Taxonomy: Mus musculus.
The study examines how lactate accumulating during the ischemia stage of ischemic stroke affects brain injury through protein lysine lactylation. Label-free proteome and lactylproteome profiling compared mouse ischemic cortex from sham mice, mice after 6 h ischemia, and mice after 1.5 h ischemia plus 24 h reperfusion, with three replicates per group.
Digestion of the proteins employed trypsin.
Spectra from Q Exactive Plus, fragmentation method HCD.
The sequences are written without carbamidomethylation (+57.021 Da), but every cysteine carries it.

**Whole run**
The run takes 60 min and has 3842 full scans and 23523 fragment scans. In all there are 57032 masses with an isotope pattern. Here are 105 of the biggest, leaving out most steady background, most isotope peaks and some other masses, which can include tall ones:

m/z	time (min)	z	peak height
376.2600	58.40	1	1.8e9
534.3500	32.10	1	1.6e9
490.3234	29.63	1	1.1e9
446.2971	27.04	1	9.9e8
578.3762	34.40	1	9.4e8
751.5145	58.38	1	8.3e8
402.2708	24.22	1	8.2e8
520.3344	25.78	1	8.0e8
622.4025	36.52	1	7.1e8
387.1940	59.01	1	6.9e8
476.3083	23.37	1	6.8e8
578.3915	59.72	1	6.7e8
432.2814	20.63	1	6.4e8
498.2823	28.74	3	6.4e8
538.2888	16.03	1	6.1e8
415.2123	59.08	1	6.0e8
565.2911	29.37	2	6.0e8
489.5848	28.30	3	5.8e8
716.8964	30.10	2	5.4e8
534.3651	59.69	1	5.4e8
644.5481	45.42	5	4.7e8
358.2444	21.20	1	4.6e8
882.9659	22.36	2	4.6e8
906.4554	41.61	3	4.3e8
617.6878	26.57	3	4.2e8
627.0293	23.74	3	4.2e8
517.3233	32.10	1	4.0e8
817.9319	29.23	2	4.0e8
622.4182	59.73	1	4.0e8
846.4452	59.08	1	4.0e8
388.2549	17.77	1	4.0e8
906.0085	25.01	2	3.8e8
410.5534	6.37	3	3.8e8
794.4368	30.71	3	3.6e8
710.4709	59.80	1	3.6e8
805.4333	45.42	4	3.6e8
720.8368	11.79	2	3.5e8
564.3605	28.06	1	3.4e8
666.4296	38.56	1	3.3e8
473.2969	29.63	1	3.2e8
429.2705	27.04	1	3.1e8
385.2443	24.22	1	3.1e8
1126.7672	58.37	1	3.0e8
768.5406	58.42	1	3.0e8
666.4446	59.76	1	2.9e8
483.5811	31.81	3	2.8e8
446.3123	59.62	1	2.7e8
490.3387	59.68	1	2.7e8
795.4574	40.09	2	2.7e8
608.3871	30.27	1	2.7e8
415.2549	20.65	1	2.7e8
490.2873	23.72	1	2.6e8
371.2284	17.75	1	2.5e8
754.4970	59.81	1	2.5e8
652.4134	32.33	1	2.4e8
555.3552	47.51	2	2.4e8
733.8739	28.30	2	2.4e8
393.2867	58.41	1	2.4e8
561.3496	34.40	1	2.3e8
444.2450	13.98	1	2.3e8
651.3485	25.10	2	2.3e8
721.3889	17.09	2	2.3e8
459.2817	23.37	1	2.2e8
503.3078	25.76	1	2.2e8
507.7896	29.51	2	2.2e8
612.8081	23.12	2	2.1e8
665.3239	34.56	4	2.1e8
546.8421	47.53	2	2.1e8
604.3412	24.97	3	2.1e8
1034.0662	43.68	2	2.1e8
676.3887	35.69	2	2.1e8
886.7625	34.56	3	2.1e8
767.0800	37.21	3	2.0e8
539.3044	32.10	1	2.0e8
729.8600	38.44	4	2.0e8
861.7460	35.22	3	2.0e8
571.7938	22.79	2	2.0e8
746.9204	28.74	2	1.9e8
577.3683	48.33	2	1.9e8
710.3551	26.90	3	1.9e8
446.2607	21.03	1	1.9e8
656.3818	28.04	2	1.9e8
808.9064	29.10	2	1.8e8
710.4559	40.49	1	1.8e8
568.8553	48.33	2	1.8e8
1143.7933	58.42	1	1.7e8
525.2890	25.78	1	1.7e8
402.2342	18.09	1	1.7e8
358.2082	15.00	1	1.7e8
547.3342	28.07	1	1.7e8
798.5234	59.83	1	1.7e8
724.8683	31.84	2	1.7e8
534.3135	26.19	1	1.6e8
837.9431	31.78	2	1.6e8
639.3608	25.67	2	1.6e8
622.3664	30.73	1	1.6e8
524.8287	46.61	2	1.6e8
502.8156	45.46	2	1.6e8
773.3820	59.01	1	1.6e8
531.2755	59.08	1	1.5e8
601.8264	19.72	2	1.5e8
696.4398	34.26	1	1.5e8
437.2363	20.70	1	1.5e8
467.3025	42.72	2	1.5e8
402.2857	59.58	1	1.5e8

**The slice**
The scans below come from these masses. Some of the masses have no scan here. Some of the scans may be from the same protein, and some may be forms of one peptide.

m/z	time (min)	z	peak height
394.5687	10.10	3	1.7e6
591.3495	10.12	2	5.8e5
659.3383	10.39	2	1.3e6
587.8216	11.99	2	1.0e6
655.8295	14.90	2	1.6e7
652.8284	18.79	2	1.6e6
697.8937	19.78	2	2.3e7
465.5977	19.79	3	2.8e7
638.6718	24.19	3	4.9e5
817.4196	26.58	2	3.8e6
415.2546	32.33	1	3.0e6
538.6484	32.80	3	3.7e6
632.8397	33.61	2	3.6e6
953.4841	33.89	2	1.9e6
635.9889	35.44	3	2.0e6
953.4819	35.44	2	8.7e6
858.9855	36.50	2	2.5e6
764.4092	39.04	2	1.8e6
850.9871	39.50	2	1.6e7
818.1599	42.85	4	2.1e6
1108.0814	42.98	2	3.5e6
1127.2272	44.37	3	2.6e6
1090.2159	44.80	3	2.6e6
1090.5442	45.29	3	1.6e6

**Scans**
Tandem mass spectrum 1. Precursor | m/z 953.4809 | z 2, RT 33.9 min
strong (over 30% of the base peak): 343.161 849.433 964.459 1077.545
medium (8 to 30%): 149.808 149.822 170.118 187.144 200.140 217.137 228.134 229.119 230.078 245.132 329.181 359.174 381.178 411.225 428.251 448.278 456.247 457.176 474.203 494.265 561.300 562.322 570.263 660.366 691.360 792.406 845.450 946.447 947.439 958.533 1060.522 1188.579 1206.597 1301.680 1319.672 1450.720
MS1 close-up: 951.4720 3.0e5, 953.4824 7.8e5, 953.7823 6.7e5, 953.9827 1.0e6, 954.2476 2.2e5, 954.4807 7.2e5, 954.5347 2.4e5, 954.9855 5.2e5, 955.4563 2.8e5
Candidate: LDNLMLELDGTENK(hib)SK [highly likely, 85%]
Protein: Gamma-enolase (Eno2, P17183)
Annotated peaks: 448.278 [y3], 562.322 [y4], 691.360 [y5], 792.406 [y6], 849.433 [y7], 964.459 [y8], 1077.545 [y9], 1206.597 [y10], 1319.672 [y11], 1450.720 [y12], 229.119 [b2], 343.161 [b3], 456.247 [b4], 946.447 [y8-H2O], 947.439 [y8-NH3], 1060.522 [y9-NH3], 1188.579 [y10-H2O], 570.263 [b5-NH3], 428.251 [a4], 200.140 [internal NL-CO], 217.137 [internal LM-CO], 228.134 [internal NL], 230.078 [internal DN], 245.132 [internal LM], 329.181 [internal NK(hib)], 359.174 [internal NLM], 474.203 [internal DNLM]

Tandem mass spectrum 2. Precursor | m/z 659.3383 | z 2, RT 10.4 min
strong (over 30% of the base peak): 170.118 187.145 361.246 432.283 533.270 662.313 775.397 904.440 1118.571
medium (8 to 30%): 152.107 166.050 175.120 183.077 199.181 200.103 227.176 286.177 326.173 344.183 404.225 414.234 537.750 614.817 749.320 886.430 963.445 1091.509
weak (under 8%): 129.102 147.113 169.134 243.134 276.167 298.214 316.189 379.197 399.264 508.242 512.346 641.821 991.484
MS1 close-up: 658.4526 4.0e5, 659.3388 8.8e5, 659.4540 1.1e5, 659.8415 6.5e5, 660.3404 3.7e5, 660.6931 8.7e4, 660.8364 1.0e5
Candidate: AQK(hib)ELEEQTR [highly likely, 90%]
Protein: Radixin (Rdx, P26043)
Annotated peaks: 175.120 [y1], 276.167 [y2], 404.225 [y3], 533.270 [y4], 662.313 [y5], 775.397 [y6], 904.440 [y7], 1118.571 [y8], 200.103 [b2], 414.234 [b3], 379.197 [y6-H2O++], 886.430 [y7-H2O], 614.817 [y9-H2O++], 183.077 [b2-NH3], 243.134 [internal EL], 316.189 [internal K(hib)E-CO], 326.173 [internal K(hib)E-H2O], 344.183 [internal K(hib)E]

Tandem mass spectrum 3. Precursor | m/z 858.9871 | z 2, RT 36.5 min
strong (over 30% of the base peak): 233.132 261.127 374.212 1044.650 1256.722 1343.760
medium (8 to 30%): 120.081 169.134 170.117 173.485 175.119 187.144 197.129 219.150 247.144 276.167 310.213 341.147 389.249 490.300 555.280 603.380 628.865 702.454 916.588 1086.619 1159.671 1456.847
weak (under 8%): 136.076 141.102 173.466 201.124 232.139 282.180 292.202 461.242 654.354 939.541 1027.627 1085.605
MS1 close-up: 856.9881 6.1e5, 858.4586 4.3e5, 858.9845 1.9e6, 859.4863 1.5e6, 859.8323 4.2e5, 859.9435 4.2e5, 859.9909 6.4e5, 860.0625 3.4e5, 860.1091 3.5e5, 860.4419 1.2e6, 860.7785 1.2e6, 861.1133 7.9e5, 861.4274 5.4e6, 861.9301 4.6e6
Candidate: M(ox)LLSPDQK(hib)VLTITR [highly likely, 90%]
Protein: Hepatic and glial cell adhesion molecule (Hepacam, Q640R3)
Annotated peaks: 175.119 [y1], 276.167 [y2], 389.249 [y3], 490.300 [y4], 603.380 [y5], 702.454 [y6], 916.588 [y7], 1044.650 [y8], 1159.671 [y9], 1256.722 [y10], 628.865 [y10++], 1343.760 [y11], 1456.847 [y12], 261.127 [b2], 374.212 [b3], 461.242 [b4], 1027.627 [y8-NH3], 197.129 [b2-CH4SO], 310.213 [b3-CH4SO], 233.132 [a2], 201.124 [internal LS], 341.147 [internal PDQ], 555.280 [internal PDQK(hib)]

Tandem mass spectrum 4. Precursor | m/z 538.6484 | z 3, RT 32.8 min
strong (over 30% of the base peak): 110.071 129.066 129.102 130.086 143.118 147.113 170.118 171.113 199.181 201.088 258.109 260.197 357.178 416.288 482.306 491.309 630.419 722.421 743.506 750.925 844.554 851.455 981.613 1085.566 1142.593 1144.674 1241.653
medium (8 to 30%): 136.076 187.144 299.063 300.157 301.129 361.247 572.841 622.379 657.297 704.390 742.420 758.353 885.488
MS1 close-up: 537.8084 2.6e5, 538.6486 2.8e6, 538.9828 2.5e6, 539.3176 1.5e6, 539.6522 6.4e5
Candidate: LGAEVYHTLK(hib)GVIK [highly likely, 90%]
Protein: Gamma-enolase (Eno2, P17183)
Annotated peaks: 147.113 [y1], 260.197 [y2], 416.288 [y4], 630.419 [y5], 743.506 [y6], 844.554 [y7], 981.613 [y8], 491.309 [y8++], 1144.674 [y9], 572.841 [y9++], 622.379 [y10++], 722.421 [y12++], 750.925 [y13++], 171.113 [b2], 129.102 [y1-H2O], 130.086 [y1-NH3], 482.306 [y8-H2O++], 742.420 [y13-NH3++], 143.118 [a2], 129.066 [internal GA], 201.088 [internal AE], 258.109 [internal GAE], 300.157 [internal AEV], 301.129 [internal YH], 357.178 [internal GAEV], 110.071 [imm. H], 136.076 [imm. Y]

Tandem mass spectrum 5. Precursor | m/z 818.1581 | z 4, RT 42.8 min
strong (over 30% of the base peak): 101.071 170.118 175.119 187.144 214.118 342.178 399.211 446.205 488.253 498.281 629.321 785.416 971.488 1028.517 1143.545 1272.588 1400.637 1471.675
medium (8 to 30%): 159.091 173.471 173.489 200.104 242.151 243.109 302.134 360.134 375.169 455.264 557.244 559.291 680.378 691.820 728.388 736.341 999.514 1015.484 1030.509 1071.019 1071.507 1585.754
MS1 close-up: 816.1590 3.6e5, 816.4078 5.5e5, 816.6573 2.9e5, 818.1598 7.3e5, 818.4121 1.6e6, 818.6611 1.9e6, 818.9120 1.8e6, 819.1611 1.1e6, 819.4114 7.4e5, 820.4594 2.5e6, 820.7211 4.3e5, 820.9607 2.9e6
Candidate: VNQIGSVTEAIQACK(hib)LAQEN(deam)GWGVMVSHR [about even, 40%]
Protein: Gamma-enolase (Eno2, P17183), if the peptide is right
Annotated peaks: 175.119 [y1], 399.211 [y3], 498.281 [y4], 629.321 [y5], 728.388 [y6], 785.416 [y7], 971.488 [y8], 1028.517 [y9], 1143.545 [y10], 1272.588 [y11], 1400.637 [y12], 1471.675 [y13], 736.341 [y13++], 1015.484 [y17++], 214.118 [b2], 342.178 [b3], 455.264 [b4], 999.514 [b10], 691.820 [y12-H2O++], 680.378 [b7-H2O], 200.104 [internal QA], 242.151 [internal QI], 243.109 [internal NQ], 302.134 [internal TEA], 360.134 [internal QAC], 375.169 [internal CK(hib)], 446.205 [internal ACK(hib)], 488.253 [internal CK(hib)L], 559.291 [internal ACK(hib)L], 101.071 [imm. Q], 159.091 [imm. W]

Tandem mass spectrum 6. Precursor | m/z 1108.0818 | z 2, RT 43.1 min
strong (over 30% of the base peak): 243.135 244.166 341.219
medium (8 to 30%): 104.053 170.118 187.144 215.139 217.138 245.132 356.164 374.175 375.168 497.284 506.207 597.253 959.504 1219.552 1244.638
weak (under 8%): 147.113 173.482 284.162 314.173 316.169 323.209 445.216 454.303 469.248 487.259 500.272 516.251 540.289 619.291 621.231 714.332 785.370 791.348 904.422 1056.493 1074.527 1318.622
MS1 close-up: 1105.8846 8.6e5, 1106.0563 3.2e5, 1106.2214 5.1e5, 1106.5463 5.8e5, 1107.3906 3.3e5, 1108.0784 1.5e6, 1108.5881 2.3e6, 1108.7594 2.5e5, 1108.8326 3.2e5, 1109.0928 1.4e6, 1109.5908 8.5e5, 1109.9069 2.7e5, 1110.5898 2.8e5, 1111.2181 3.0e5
Candidate: EIMIAAQK(hib)GLDPYNMLPPK [highly likely, 90%]
Protein: Cytochrome c oxidase subunit 5B, mitochondrial (Cox5b, P19536)
Annotated peaks: 147.113 [y1], 244.166 [y2], 341.219 [y3], 454.303 [y4], 959.504 [y8], 1074.527 [y9], 1244.638 [y11], 243.135 [b2], 374.175 [b3], 487.259 [b4], 323.209 [y3-H2O], 356.164 [b3-H2O], 469.248 [b4-H2O], 540.289 [b5-H2O], 215.139 [a2], 217.138 [internal IM-CO], 245.132 [internal IM], 316.169 [internal MIA], 375.168 [internal PYN], 500.272 [internal K(hib)GLD], 506.207 [internal PYNM], 619.291 [internal PYNML], 104.053 [imm. M]

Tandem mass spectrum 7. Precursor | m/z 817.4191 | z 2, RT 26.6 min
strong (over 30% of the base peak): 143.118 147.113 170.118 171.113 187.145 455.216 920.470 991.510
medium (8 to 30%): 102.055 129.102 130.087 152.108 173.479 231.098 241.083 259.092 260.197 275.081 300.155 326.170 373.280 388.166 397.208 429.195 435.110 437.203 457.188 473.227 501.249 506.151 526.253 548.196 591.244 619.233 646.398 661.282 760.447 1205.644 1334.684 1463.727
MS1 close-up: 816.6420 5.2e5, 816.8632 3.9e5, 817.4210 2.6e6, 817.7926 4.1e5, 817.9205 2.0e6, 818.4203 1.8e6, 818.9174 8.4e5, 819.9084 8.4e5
Candidate: AVEEK(hib)ACNCLLLK [highly likely, 90%]
Protein: Gamma-enolase (Eno2, P17183)
Annotated peaks: 147.113 [y1], 260.197 [y2], 373.280 [y3], 646.398 [y5], 760.447 [y6], 920.470 [y7], 991.510 [y8], 1205.644 [y9], 1334.684 [y10], 1463.727 [y11], 171.113 [b2], 300.155 [b3], 429.195 [b4], 129.102 [y1-H2O], 130.087 [y1-NH3], 143.118 [a2], 231.098 [internal EE-CO], 241.083 [internal EE-H2O], 259.092 [internal EE], 275.081 [internal CN], 388.166 [internal NCL], 435.110 [internal CNC], 455.216 [internal EEK(hib)-H2O], 473.227 [internal EEK(hib)], 501.249 [internal NCLL], 506.151 [internal ACNC], 548.196 [internal CNCL], 102.055 [imm. E]

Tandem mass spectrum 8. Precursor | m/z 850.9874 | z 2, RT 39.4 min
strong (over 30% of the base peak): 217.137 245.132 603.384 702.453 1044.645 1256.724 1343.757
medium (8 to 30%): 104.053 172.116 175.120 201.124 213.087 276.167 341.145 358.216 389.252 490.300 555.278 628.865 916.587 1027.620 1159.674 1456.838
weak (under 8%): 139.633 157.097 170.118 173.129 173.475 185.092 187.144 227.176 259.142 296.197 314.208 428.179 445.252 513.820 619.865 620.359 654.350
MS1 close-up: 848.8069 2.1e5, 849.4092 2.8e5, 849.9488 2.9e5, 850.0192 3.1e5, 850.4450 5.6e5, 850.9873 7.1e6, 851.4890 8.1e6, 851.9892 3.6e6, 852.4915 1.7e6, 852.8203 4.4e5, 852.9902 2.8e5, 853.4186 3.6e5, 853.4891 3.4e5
Relative to scan 3, this peptide measures about 16.00 Da lighter. The peaks in common include that scan's y6, y7, y8, y9, y10, y10++, y11 and y12. Moved by the same mass: that scan's b2 to 245.132, b3 to 358.216, b4 to 445.252.
Candidate: MLLSPDQK(hib)VLTITR [highly likely, 90%]
Protein: Hepatic and glial cell adhesion molecule (Hepacam, Q640R3)
Annotated peaks: 175.120 [y1], 276.167 [y2], 389.252 [y3], 490.300 [y4], 603.384 [y5], 702.453 [y6], 916.587 [y7], 1044.645 [y8], 1159.674 [y9], 1256.724 [y10], 628.865 [y10++], 1343.757 [y11], 1456.838 [y12], 245.132 [b2], 358.216 [b3], 445.252 [b4], 259.142 [y2-NH3], 1027.620 [y8-NH3], 513.820 [y8-H2O++], 619.865 [y10-H2O++], 620.359 [y10-NH3++], 217.137 [a2], 157.097 [internal SP-CO], 173.129 [internal LS-CO], 185.092 [internal SP], 201.124 [internal LS], 213.087 [internal PD], 227.176 [internal LL], 314.208 [internal K(hib)V], 341.145 [internal PDQ], 428.179 [internal SPDQ], 555.278 [internal PDQK(hib)], 654.350 [internal PDQK(hib)V], 104.053 [imm. M]

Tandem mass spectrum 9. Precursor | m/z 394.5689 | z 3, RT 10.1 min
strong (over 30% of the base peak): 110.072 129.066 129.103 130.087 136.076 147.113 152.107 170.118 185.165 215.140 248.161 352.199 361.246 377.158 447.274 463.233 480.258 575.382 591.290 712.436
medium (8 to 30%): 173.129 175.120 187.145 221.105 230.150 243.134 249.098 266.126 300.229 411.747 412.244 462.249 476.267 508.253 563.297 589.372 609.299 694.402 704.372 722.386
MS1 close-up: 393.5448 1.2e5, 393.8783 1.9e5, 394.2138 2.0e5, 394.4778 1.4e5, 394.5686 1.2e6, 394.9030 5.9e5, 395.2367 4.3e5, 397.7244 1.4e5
Candidate: VLEQHK(hib)LTK [highly likely, 90%]
Protein: Radixin (Rdx, P26043)
Annotated peaks: 147.113 [y1], 248.161 [y2], 361.246 [y3], 575.382 [y4], 712.436 [y5], 129.103 [y1-H2O], 130.087 [y1-NH3], 230.150 [y2-H2O], 411.747 [y6-H2O++], 476.267 [y7-H2O++], 185.165 [a2], 480.258 [internal QHK(hib)], 508.253 [internal LEQH], 609.299 [internal EQHK(hib)], 110.072 [imm. H]

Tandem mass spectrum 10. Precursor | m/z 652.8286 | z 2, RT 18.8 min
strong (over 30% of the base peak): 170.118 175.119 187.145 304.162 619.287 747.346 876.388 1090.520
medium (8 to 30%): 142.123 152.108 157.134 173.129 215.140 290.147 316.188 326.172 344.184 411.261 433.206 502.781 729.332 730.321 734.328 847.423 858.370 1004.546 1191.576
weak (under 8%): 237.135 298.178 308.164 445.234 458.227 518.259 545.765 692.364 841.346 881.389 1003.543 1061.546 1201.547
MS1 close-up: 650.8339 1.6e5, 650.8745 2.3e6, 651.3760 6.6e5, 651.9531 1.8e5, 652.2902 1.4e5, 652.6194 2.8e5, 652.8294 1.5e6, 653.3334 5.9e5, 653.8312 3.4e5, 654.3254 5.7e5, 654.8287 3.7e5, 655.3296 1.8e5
Candidate: LTK(hib)EQWEER [highly likely, 90%]
Protein: Radixin (Rdx, P26043)
Annotated peaks: 175.119 [y1], 304.162 [y2], 433.206 [y3], 619.287 [y4], 747.346 [y5], 876.388 [y6], 1090.520 [y7], 545.765 [y7++], 1191.576 [y8], 215.140 [b2], 729.332 [y5-H2O], 730.321 [y5-NH3], 858.370 [y6-H2O], 411.261 [b3-H2O], 187.145 [a2], 298.178 [internal TK(hib)-H2O], 316.188 [internal TK(hib)], 326.172 [internal K(hib)E-H2O], 344.184 [internal K(hib)E], 445.234 [internal TK(hib)E]

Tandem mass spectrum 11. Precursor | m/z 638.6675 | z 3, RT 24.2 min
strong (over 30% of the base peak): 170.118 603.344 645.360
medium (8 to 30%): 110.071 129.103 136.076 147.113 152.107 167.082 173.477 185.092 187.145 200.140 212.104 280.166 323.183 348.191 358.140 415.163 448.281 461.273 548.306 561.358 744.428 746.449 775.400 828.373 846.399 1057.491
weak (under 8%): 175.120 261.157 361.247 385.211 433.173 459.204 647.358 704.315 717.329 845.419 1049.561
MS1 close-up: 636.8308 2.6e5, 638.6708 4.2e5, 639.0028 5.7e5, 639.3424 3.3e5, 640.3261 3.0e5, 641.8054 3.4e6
Candidate: AASGTK(hib)EDPNLVPSISNK [more likely than not, 80%]
Protein: Cytochrome c oxidase subunit 5B, mitochondrial (Cox5b, P19536), if the peptide is right
Annotated peaks: 147.113 [y1], 261.157 [y2], 348.191 [y3], 461.273 [y4], 548.306 [y5], 645.360 [y6], 323.183 [y6++], 744.428 [y7], 846.399 [b8], 1057.491 [b10], 129.103 [y1-H2O], 212.104 [b3-H2O], 828.373 [b8-H2O], 775.400 [b15-NH3++], 385.211 [internal PSIS]

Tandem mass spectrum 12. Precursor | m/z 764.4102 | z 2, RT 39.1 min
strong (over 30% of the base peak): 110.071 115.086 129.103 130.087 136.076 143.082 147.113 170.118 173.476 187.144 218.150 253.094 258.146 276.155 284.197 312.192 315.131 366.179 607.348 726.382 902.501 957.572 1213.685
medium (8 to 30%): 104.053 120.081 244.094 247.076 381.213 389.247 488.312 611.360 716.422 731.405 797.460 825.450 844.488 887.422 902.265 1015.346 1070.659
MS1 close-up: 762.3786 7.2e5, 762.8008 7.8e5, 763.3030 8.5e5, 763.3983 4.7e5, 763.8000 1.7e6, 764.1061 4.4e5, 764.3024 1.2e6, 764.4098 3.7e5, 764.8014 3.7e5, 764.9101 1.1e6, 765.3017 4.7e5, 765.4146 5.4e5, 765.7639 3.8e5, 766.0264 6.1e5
Candidate: AAGDPK(hib)WLDVIEK [highly likely, 90%]
Protein: TBC1 domain family member 10B (Tbc1d10b, Q8BHL3)
Annotated peaks: 147.113 [y1], 276.155 [y2], 488.312 [y4], 716.422 [y6], 902.501 [y7], 1213.685 [y9], 607.348 [y9++], 143.082 [b2], 315.131 [b4], 129.103 [y1-H2O], 130.087 [y1-NH3], 258.146 [y2-H2O], 115.086 [a2], 244.094 [internal AGD], 611.360 [internal PK(hib)WL], 726.382 [internal PK(hib)WLD], 825.450 [internal PK(hib)WLDV]

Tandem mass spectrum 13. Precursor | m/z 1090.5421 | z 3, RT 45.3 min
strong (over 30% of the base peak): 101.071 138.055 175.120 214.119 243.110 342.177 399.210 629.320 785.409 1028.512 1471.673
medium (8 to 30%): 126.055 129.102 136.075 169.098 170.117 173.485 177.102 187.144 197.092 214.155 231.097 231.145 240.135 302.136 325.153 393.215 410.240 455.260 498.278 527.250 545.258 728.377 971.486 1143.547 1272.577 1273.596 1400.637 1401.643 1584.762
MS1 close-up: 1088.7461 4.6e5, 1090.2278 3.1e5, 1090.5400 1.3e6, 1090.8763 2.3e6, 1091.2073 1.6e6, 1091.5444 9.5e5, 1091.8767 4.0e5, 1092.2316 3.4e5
Candidate: VNQIGSVTEAIQACK(hib)LAQEN(deam)GWGVMVSHR [about even, 40%]
Protein: Gamma-enolase (Eno2, P17183), if the peptide is right
Annotated peaks: 175.120 [y1], 399.210 [y3], 498.278 [y4], 629.320 [y5], 785.409 [y7], 971.486 [y8], 1028.512 [y9], 1143.547 [y10], 1272.577 [y11], 1400.637 [y12], 1471.673 [y13], 1584.762 [y14], 214.119 [b2], 342.177 [b3], 455.260 [b4], 197.092 [b2-NH3], 325.153 [b3-NH3], 231.097 [internal TE], 243.110 [internal NQ], 302.136 [internal TEA], 101.071 [imm. Q], 1401.643 [y12 13C]

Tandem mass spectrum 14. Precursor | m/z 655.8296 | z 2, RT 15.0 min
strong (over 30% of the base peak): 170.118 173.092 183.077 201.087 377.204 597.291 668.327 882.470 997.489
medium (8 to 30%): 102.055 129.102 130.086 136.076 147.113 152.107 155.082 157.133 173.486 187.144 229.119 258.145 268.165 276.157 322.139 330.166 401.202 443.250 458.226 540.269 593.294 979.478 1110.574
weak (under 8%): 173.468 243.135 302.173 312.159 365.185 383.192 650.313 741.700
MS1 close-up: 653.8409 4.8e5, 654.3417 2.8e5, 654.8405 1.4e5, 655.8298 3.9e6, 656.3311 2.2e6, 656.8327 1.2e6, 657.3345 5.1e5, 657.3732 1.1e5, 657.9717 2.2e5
Candidate: EAIDK(hib)AGYTEK [highly likely, 90%]
Protein: Gamma-enolase (Eno2, P17183)
Annotated peaks: 147.113 [y1], 276.157 [y2], 377.204 [y3], 540.269 [y4], 597.291 [y5], 668.327 [y6], 997.489 [y8], 1110.574 [y9], 201.087 [b2], 129.102 [y1-H2O], 130.086 [y1-NH3], 258.145 [y2-H2O], 650.313 [y6-H2O], 979.478 [y8-H2O], 183.077 [b2-H2O], 102.055 [a1], 173.092 [a2], 229.119 [internal ID], 302.173 [internal DK(hib)-CO], 322.139 [internal GYT], 330.166 [internal DK(hib)], 401.202 [internal DK(hib)A], 443.250 [internal IDK(hib)], 458.226 [internal DK(hib)AG], 136.076 [imm. Y]

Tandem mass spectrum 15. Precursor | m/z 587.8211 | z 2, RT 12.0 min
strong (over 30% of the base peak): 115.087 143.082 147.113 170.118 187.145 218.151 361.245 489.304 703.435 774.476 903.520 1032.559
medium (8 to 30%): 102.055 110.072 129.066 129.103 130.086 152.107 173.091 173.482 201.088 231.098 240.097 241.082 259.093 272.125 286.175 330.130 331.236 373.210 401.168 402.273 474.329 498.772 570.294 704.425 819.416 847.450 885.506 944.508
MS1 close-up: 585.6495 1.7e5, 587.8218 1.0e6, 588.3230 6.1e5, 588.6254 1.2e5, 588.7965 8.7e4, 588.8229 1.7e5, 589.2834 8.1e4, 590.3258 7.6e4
Candidate: AAEEAK(hib)SAIAK [highly likely, 90%]
Protein: Radixin (Rdx, P26043)
Annotated peaks: 147.113 [y1], 218.151 [y2], 331.236 [y3], 402.273 [y4], 489.304 [y5], 703.435 [y6], 774.476 [y7], 903.520 [y8], 1032.559 [y9], 143.082 [b2], 272.125 [b3], 401.168 [b4], 129.103 [y1-H2O], 130.086 [y1-NH3], 885.506 [y8-H2O], 115.087 [a2], 173.091 [internal AE-CO], 201.088 [internal AE], 231.098 [internal EE-CO], 241.082 [internal EE-H2O], 259.093 [internal EE], 286.175 [internal AK(hib)], 330.130 [internal AEE], 373.210 [internal AK(hib)S], 102.055 [imm. E]

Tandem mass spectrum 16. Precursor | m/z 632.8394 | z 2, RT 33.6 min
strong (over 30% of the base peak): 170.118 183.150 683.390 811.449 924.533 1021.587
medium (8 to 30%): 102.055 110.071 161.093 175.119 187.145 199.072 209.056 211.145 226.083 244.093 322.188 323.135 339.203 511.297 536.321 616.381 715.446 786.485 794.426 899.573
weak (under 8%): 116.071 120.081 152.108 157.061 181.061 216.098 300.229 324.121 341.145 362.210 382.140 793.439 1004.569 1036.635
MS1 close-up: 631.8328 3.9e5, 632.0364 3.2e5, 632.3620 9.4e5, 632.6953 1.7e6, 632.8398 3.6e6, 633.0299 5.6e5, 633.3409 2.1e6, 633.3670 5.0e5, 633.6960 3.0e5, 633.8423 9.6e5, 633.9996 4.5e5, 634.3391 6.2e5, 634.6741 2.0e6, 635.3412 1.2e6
Candidate: ENPLQFK(hib)FR [highly likely, 90%]
Protein: Radixin (Rdx, P26043)
Annotated peaks: 175.119 [y1], 322.188 [y2], 536.321 [y3], 683.390 [y4], 811.449 [y5], 924.533 [y6], 1021.587 [y7], 511.297 [y7++], 244.093 [b2], 341.145 [b3], 794.426 [y5-NH3], 1004.569 [y7-NH3], 226.083 [b2-H2O], 323.135 [b3-H2O], 324.121 [b3-NH3], 102.055 [a1], 216.098 [a2], 183.150 [internal PL-CO], 211.145 [internal PL], 339.203 [internal PLQ], 362.210 [internal FK(hib)], 120.081 [imm. F]

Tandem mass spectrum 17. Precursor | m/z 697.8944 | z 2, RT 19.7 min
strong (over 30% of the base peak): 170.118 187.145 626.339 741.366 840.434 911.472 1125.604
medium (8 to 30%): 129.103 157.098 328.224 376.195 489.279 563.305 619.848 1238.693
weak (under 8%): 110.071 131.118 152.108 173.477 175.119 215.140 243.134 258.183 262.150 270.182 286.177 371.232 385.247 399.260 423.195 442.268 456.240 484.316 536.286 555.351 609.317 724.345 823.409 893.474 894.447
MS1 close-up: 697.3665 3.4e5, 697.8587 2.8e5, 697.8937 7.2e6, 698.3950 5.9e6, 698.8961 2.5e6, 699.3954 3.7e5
Candidate: GVLK(hib)AVDHINSR [highly likely, 90%]
Protein: Gamma-enolase (Eno2, P17183)
Annotated peaks: 175.119 [y1], 262.150 [y2], 376.195 [y3], 489.279 [y4], 626.339 [y5], 741.366 [y6], 840.434 [y7], 911.472 [y8], 456.240 [y8++], 1125.604 [y9], 563.305 [y9++], 1238.693 [y10], 619.848 [y10++], 157.098 [b2], 270.182 [b3], 484.316 [b4], 555.351 [b5], 609.317 [y5-NH3], 724.345 [y6-NH3], 823.409 [y7-NH3], 894.447 [y8-NH3], 129.103 [a2], 258.183 [internal K(hib)A-CO], 286.177 [internal K(hib)A], 328.224 [internal LK(hib)], 385.247 [internal K(hib)AV], 399.260 [internal LK(hib)A], 110.071 [imm. H]

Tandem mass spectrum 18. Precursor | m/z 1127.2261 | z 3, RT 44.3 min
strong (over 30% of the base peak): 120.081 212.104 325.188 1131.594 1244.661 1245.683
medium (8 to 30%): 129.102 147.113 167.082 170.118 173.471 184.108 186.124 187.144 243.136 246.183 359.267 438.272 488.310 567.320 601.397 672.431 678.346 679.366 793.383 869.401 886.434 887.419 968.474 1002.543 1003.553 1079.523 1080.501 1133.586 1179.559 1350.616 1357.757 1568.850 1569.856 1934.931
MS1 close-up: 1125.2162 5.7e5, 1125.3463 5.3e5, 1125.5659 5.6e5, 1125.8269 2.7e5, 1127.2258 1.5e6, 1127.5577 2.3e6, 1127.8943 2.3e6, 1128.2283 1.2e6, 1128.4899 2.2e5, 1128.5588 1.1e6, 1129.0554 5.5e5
Candidate: DKYGK(hib)DATNVGDEGGFAPNILENSEALELVK [less likely, 25%]; else DK(hib)YGKDATNVGDEGGFAPNILENSEALELVK [less likely, 10%]
Too few site-determining ions to place the modification firmly.
Protein: Gamma-enolase (Eno2, P17183), if the peptide is right
Annotated peaks, taking the likeliest candidate: 147.113 [y1], 246.183 [y2], 359.267 [y3], 488.310 [y4], 601.397 [y5], 672.431 [y6], 1002.543 [y9], 1131.594 [y10], 1244.661 [y11], 1357.757 [y12], 1568.850 [y14], 678.346 [b5], 793.383 [b6], 1350.616 [b12], 129.102 [y1-H2O], 325.188 [internal PNI], 438.272 [internal PNIL], 120.081 [imm. F], 1003.553 [y9 13C], 1569.856 [y14 13C]

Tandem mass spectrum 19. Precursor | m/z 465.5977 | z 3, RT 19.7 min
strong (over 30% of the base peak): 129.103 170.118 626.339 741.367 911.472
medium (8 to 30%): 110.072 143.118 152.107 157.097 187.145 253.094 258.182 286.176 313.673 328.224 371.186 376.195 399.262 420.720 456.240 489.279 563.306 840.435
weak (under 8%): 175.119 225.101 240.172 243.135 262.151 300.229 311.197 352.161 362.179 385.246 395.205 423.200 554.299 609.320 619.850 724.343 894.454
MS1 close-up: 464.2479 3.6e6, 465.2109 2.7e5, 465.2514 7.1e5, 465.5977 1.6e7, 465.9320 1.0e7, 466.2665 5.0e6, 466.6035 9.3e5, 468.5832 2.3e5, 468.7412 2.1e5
The same neutral mass as scan 17, at another charge and at about the same time. The peaks in common include that scan's y4, y5, y6, y7, y8, y8++, y9++ and y10++.
Candidate: GVLK(hib)AVDHINSR [highly likely, 90%]
Protein: Gamma-enolase (Eno2, P17183)
Annotated peaks: 175.119 [y1], 262.151 [y2], 376.195 [y3], 489.279 [y4], 626.339 [y5], 313.673 [y5++], 741.367 [y6], 371.186 [y6++], 840.435 [y7], 420.720 [y7++], 911.472 [y8], 456.240 [y8++], 563.306 [y9++], 619.850 [y10++], 157.097 [b2], 724.343 [y6-NH3], 362.179 [y6-H2O++], 554.299 [y9-H2O++], 129.103 [a2], 225.101 [internal DH-CO], 253.094 [internal DH], 258.182 [internal K(hib)A-CO], 286.176 [internal K(hib)A], 300.229 [internal LK(hib)-CO], 328.224 [internal LK(hib)], 352.161 [internal VDH], 385.246 [internal K(hib)AV], 399.262 [internal LK(hib)A], 423.200 [internal AVDH], 110.072 [imm. H]

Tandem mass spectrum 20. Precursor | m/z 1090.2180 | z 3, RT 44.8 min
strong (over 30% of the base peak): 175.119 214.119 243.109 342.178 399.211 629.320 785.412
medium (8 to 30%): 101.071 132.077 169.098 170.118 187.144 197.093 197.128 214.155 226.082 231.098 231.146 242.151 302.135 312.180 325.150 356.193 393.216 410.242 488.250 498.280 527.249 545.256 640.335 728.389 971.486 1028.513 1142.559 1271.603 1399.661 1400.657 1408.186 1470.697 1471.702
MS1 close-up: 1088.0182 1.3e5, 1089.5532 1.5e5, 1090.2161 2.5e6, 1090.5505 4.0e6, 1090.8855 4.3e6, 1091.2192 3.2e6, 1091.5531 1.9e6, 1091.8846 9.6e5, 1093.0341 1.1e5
Candidate: VNQIGSVTEAIQACK(but)LAQENGW(ox)GVMVSHR [about even, 40%]
Protein: Gamma-enolase (Eno2, P17183), if the peptide is right
Annotated peaks: 175.119 [y1], 312.180 [y2], 399.211 [y3], 498.280 [y4], 629.320 [y5], 728.389 [y6], 785.412 [y7], 214.119 [b2], 342.178 [b3], 197.093 [b2-NH3], 325.150 [b3-NH3], 214.155 [internal QI-CO], 231.098 [internal TE], 242.151 [internal QI], 243.109 [internal NQ], 302.135 [internal TEA], 356.193 [internal NQI], 101.071 [imm. Q]

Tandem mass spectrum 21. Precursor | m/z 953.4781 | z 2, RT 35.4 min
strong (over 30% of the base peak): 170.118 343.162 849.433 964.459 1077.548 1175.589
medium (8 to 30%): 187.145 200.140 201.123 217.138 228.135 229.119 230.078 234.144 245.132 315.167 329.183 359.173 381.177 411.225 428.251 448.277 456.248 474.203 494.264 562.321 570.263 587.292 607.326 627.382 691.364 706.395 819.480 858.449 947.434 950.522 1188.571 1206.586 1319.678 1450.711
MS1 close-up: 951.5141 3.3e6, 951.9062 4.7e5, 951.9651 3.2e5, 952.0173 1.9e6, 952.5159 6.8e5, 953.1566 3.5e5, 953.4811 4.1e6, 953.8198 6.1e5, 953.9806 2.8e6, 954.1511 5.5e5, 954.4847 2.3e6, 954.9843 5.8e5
Same precursor as scan 1, but 2 min later. Recurring here: scan 1's y4, y5, y7, y8, y9, y10, y11 and y12.
Candidate: LDNLMLELDGTENK(hib)SK [highly likely, 90%]
Protein: Gamma-enolase (Eno2, P17183)
Annotated peaks: 234.144 [y2], 448.277 [y3], 562.321 [y4], 691.364 [y5], 849.433 [y7], 964.459 [y8], 1077.548 [y9], 1206.586 [y10], 1319.678 [y11], 1450.711 [y12], 229.119 [b2], 343.162 [b3], 456.248 [b4], 587.292 [b5], 947.434 [y8-NH3], 1188.571 [y10-H2O], 570.263 [b5-NH3], 201.123 [a2], 315.167 [a3], 428.251 [a4], 200.140 [internal NL-CO], 217.138 [internal LM-CO], 228.135 [internal NL], 230.078 [internal DN], 245.132 [internal LM], 329.183 [internal NK(hib)], 359.173 [internal NLM], 474.203 [internal DNLM]

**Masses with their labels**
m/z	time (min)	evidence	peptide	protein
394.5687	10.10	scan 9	VLEQHK(hib)LTK	Rdx
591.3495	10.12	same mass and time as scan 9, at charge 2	VLEQHK(hib)LTK	Rdx
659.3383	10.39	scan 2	AQK(hib)ELEEQTR	Rdx
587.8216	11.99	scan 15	AAEEAK(hib)SAIAK	Rdx
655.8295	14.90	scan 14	EAIDK(hib)AGYTEK	Eno2
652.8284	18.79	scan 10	LTK(hib)EQWEER	Rdx
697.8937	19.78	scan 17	GVLK(hib)AVDHINSR	Eno2
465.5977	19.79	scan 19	GVLK(hib)AVDHINSR	Eno2
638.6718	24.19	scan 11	AASGTK(hib)EDPNLVPSISNK (uncertain)	Cox5b, if the peptide is right
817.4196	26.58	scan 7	AVEEK(hib)ACNCLLLK	Eno2
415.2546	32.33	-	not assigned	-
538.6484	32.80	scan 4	LGAEVYHTLK(hib)GVIK	Eno2
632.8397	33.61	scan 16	ENPLQFK(hib)FR	Rdx
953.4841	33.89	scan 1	LDNLMLELDGTENK(hib)SK	Eno2
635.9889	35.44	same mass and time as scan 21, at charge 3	LDNLMLELDGTENK(hib)SK	Eno2
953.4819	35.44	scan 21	LDNLMLELDGTENK(hib)SK	Eno2
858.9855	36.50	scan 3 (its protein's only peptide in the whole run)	M(ox)LLSPDQK(hib)VLTITR	Hepacam (rests on one peptide)
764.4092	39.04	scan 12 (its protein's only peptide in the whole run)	AAGDPK(hib)WLDVIEK	Tbc1d10b (rests on one peptide)
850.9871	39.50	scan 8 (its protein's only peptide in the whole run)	MLLSPDQK(hib)VLTITR	Hepacam (rests on one peptide)
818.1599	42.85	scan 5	VNQIGSVTEAIQACK(hib)LAQEN(deam)GWGVMVSHR (only a guess)	Eno2, if the peptide is right
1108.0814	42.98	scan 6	EIMIAAQK(hib)GLDPYNMLPPK	Cox5b
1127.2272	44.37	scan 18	DKYGK(hib)DATNVGDEGGFAPNILENSEALELVK (only a guess)	Eno2, if the peptide is right
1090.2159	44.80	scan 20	VNQIGSVTEAIQACK(but)LAQENGW(ox)GVMVSHR (only a guess)	Eno2, if the peptide is right
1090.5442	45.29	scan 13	VNQIGSVTEAIQACK(hib)LAQEN(deam)GWGVMVSHR (only a guess)	Eno2, if the peptide is right

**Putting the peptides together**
- Scans 1, 4, 7, 14, 17, 19 and 21: 5 peptides of Gamma-enolase (Eno2, P17183). These scans cover residues 61-72, 90-105, 184-197, 229-239 and 331-343 of its 434 residues. Scans 5, 13, 18 and 20 may belong here too.
- Scans 2, 9, 10, 15 and 16: 5 peptides of Radixin (Rdx, P26043). These scans cover residues 73-81, 157-171, 361-370 and 395-405 of its 583 residues.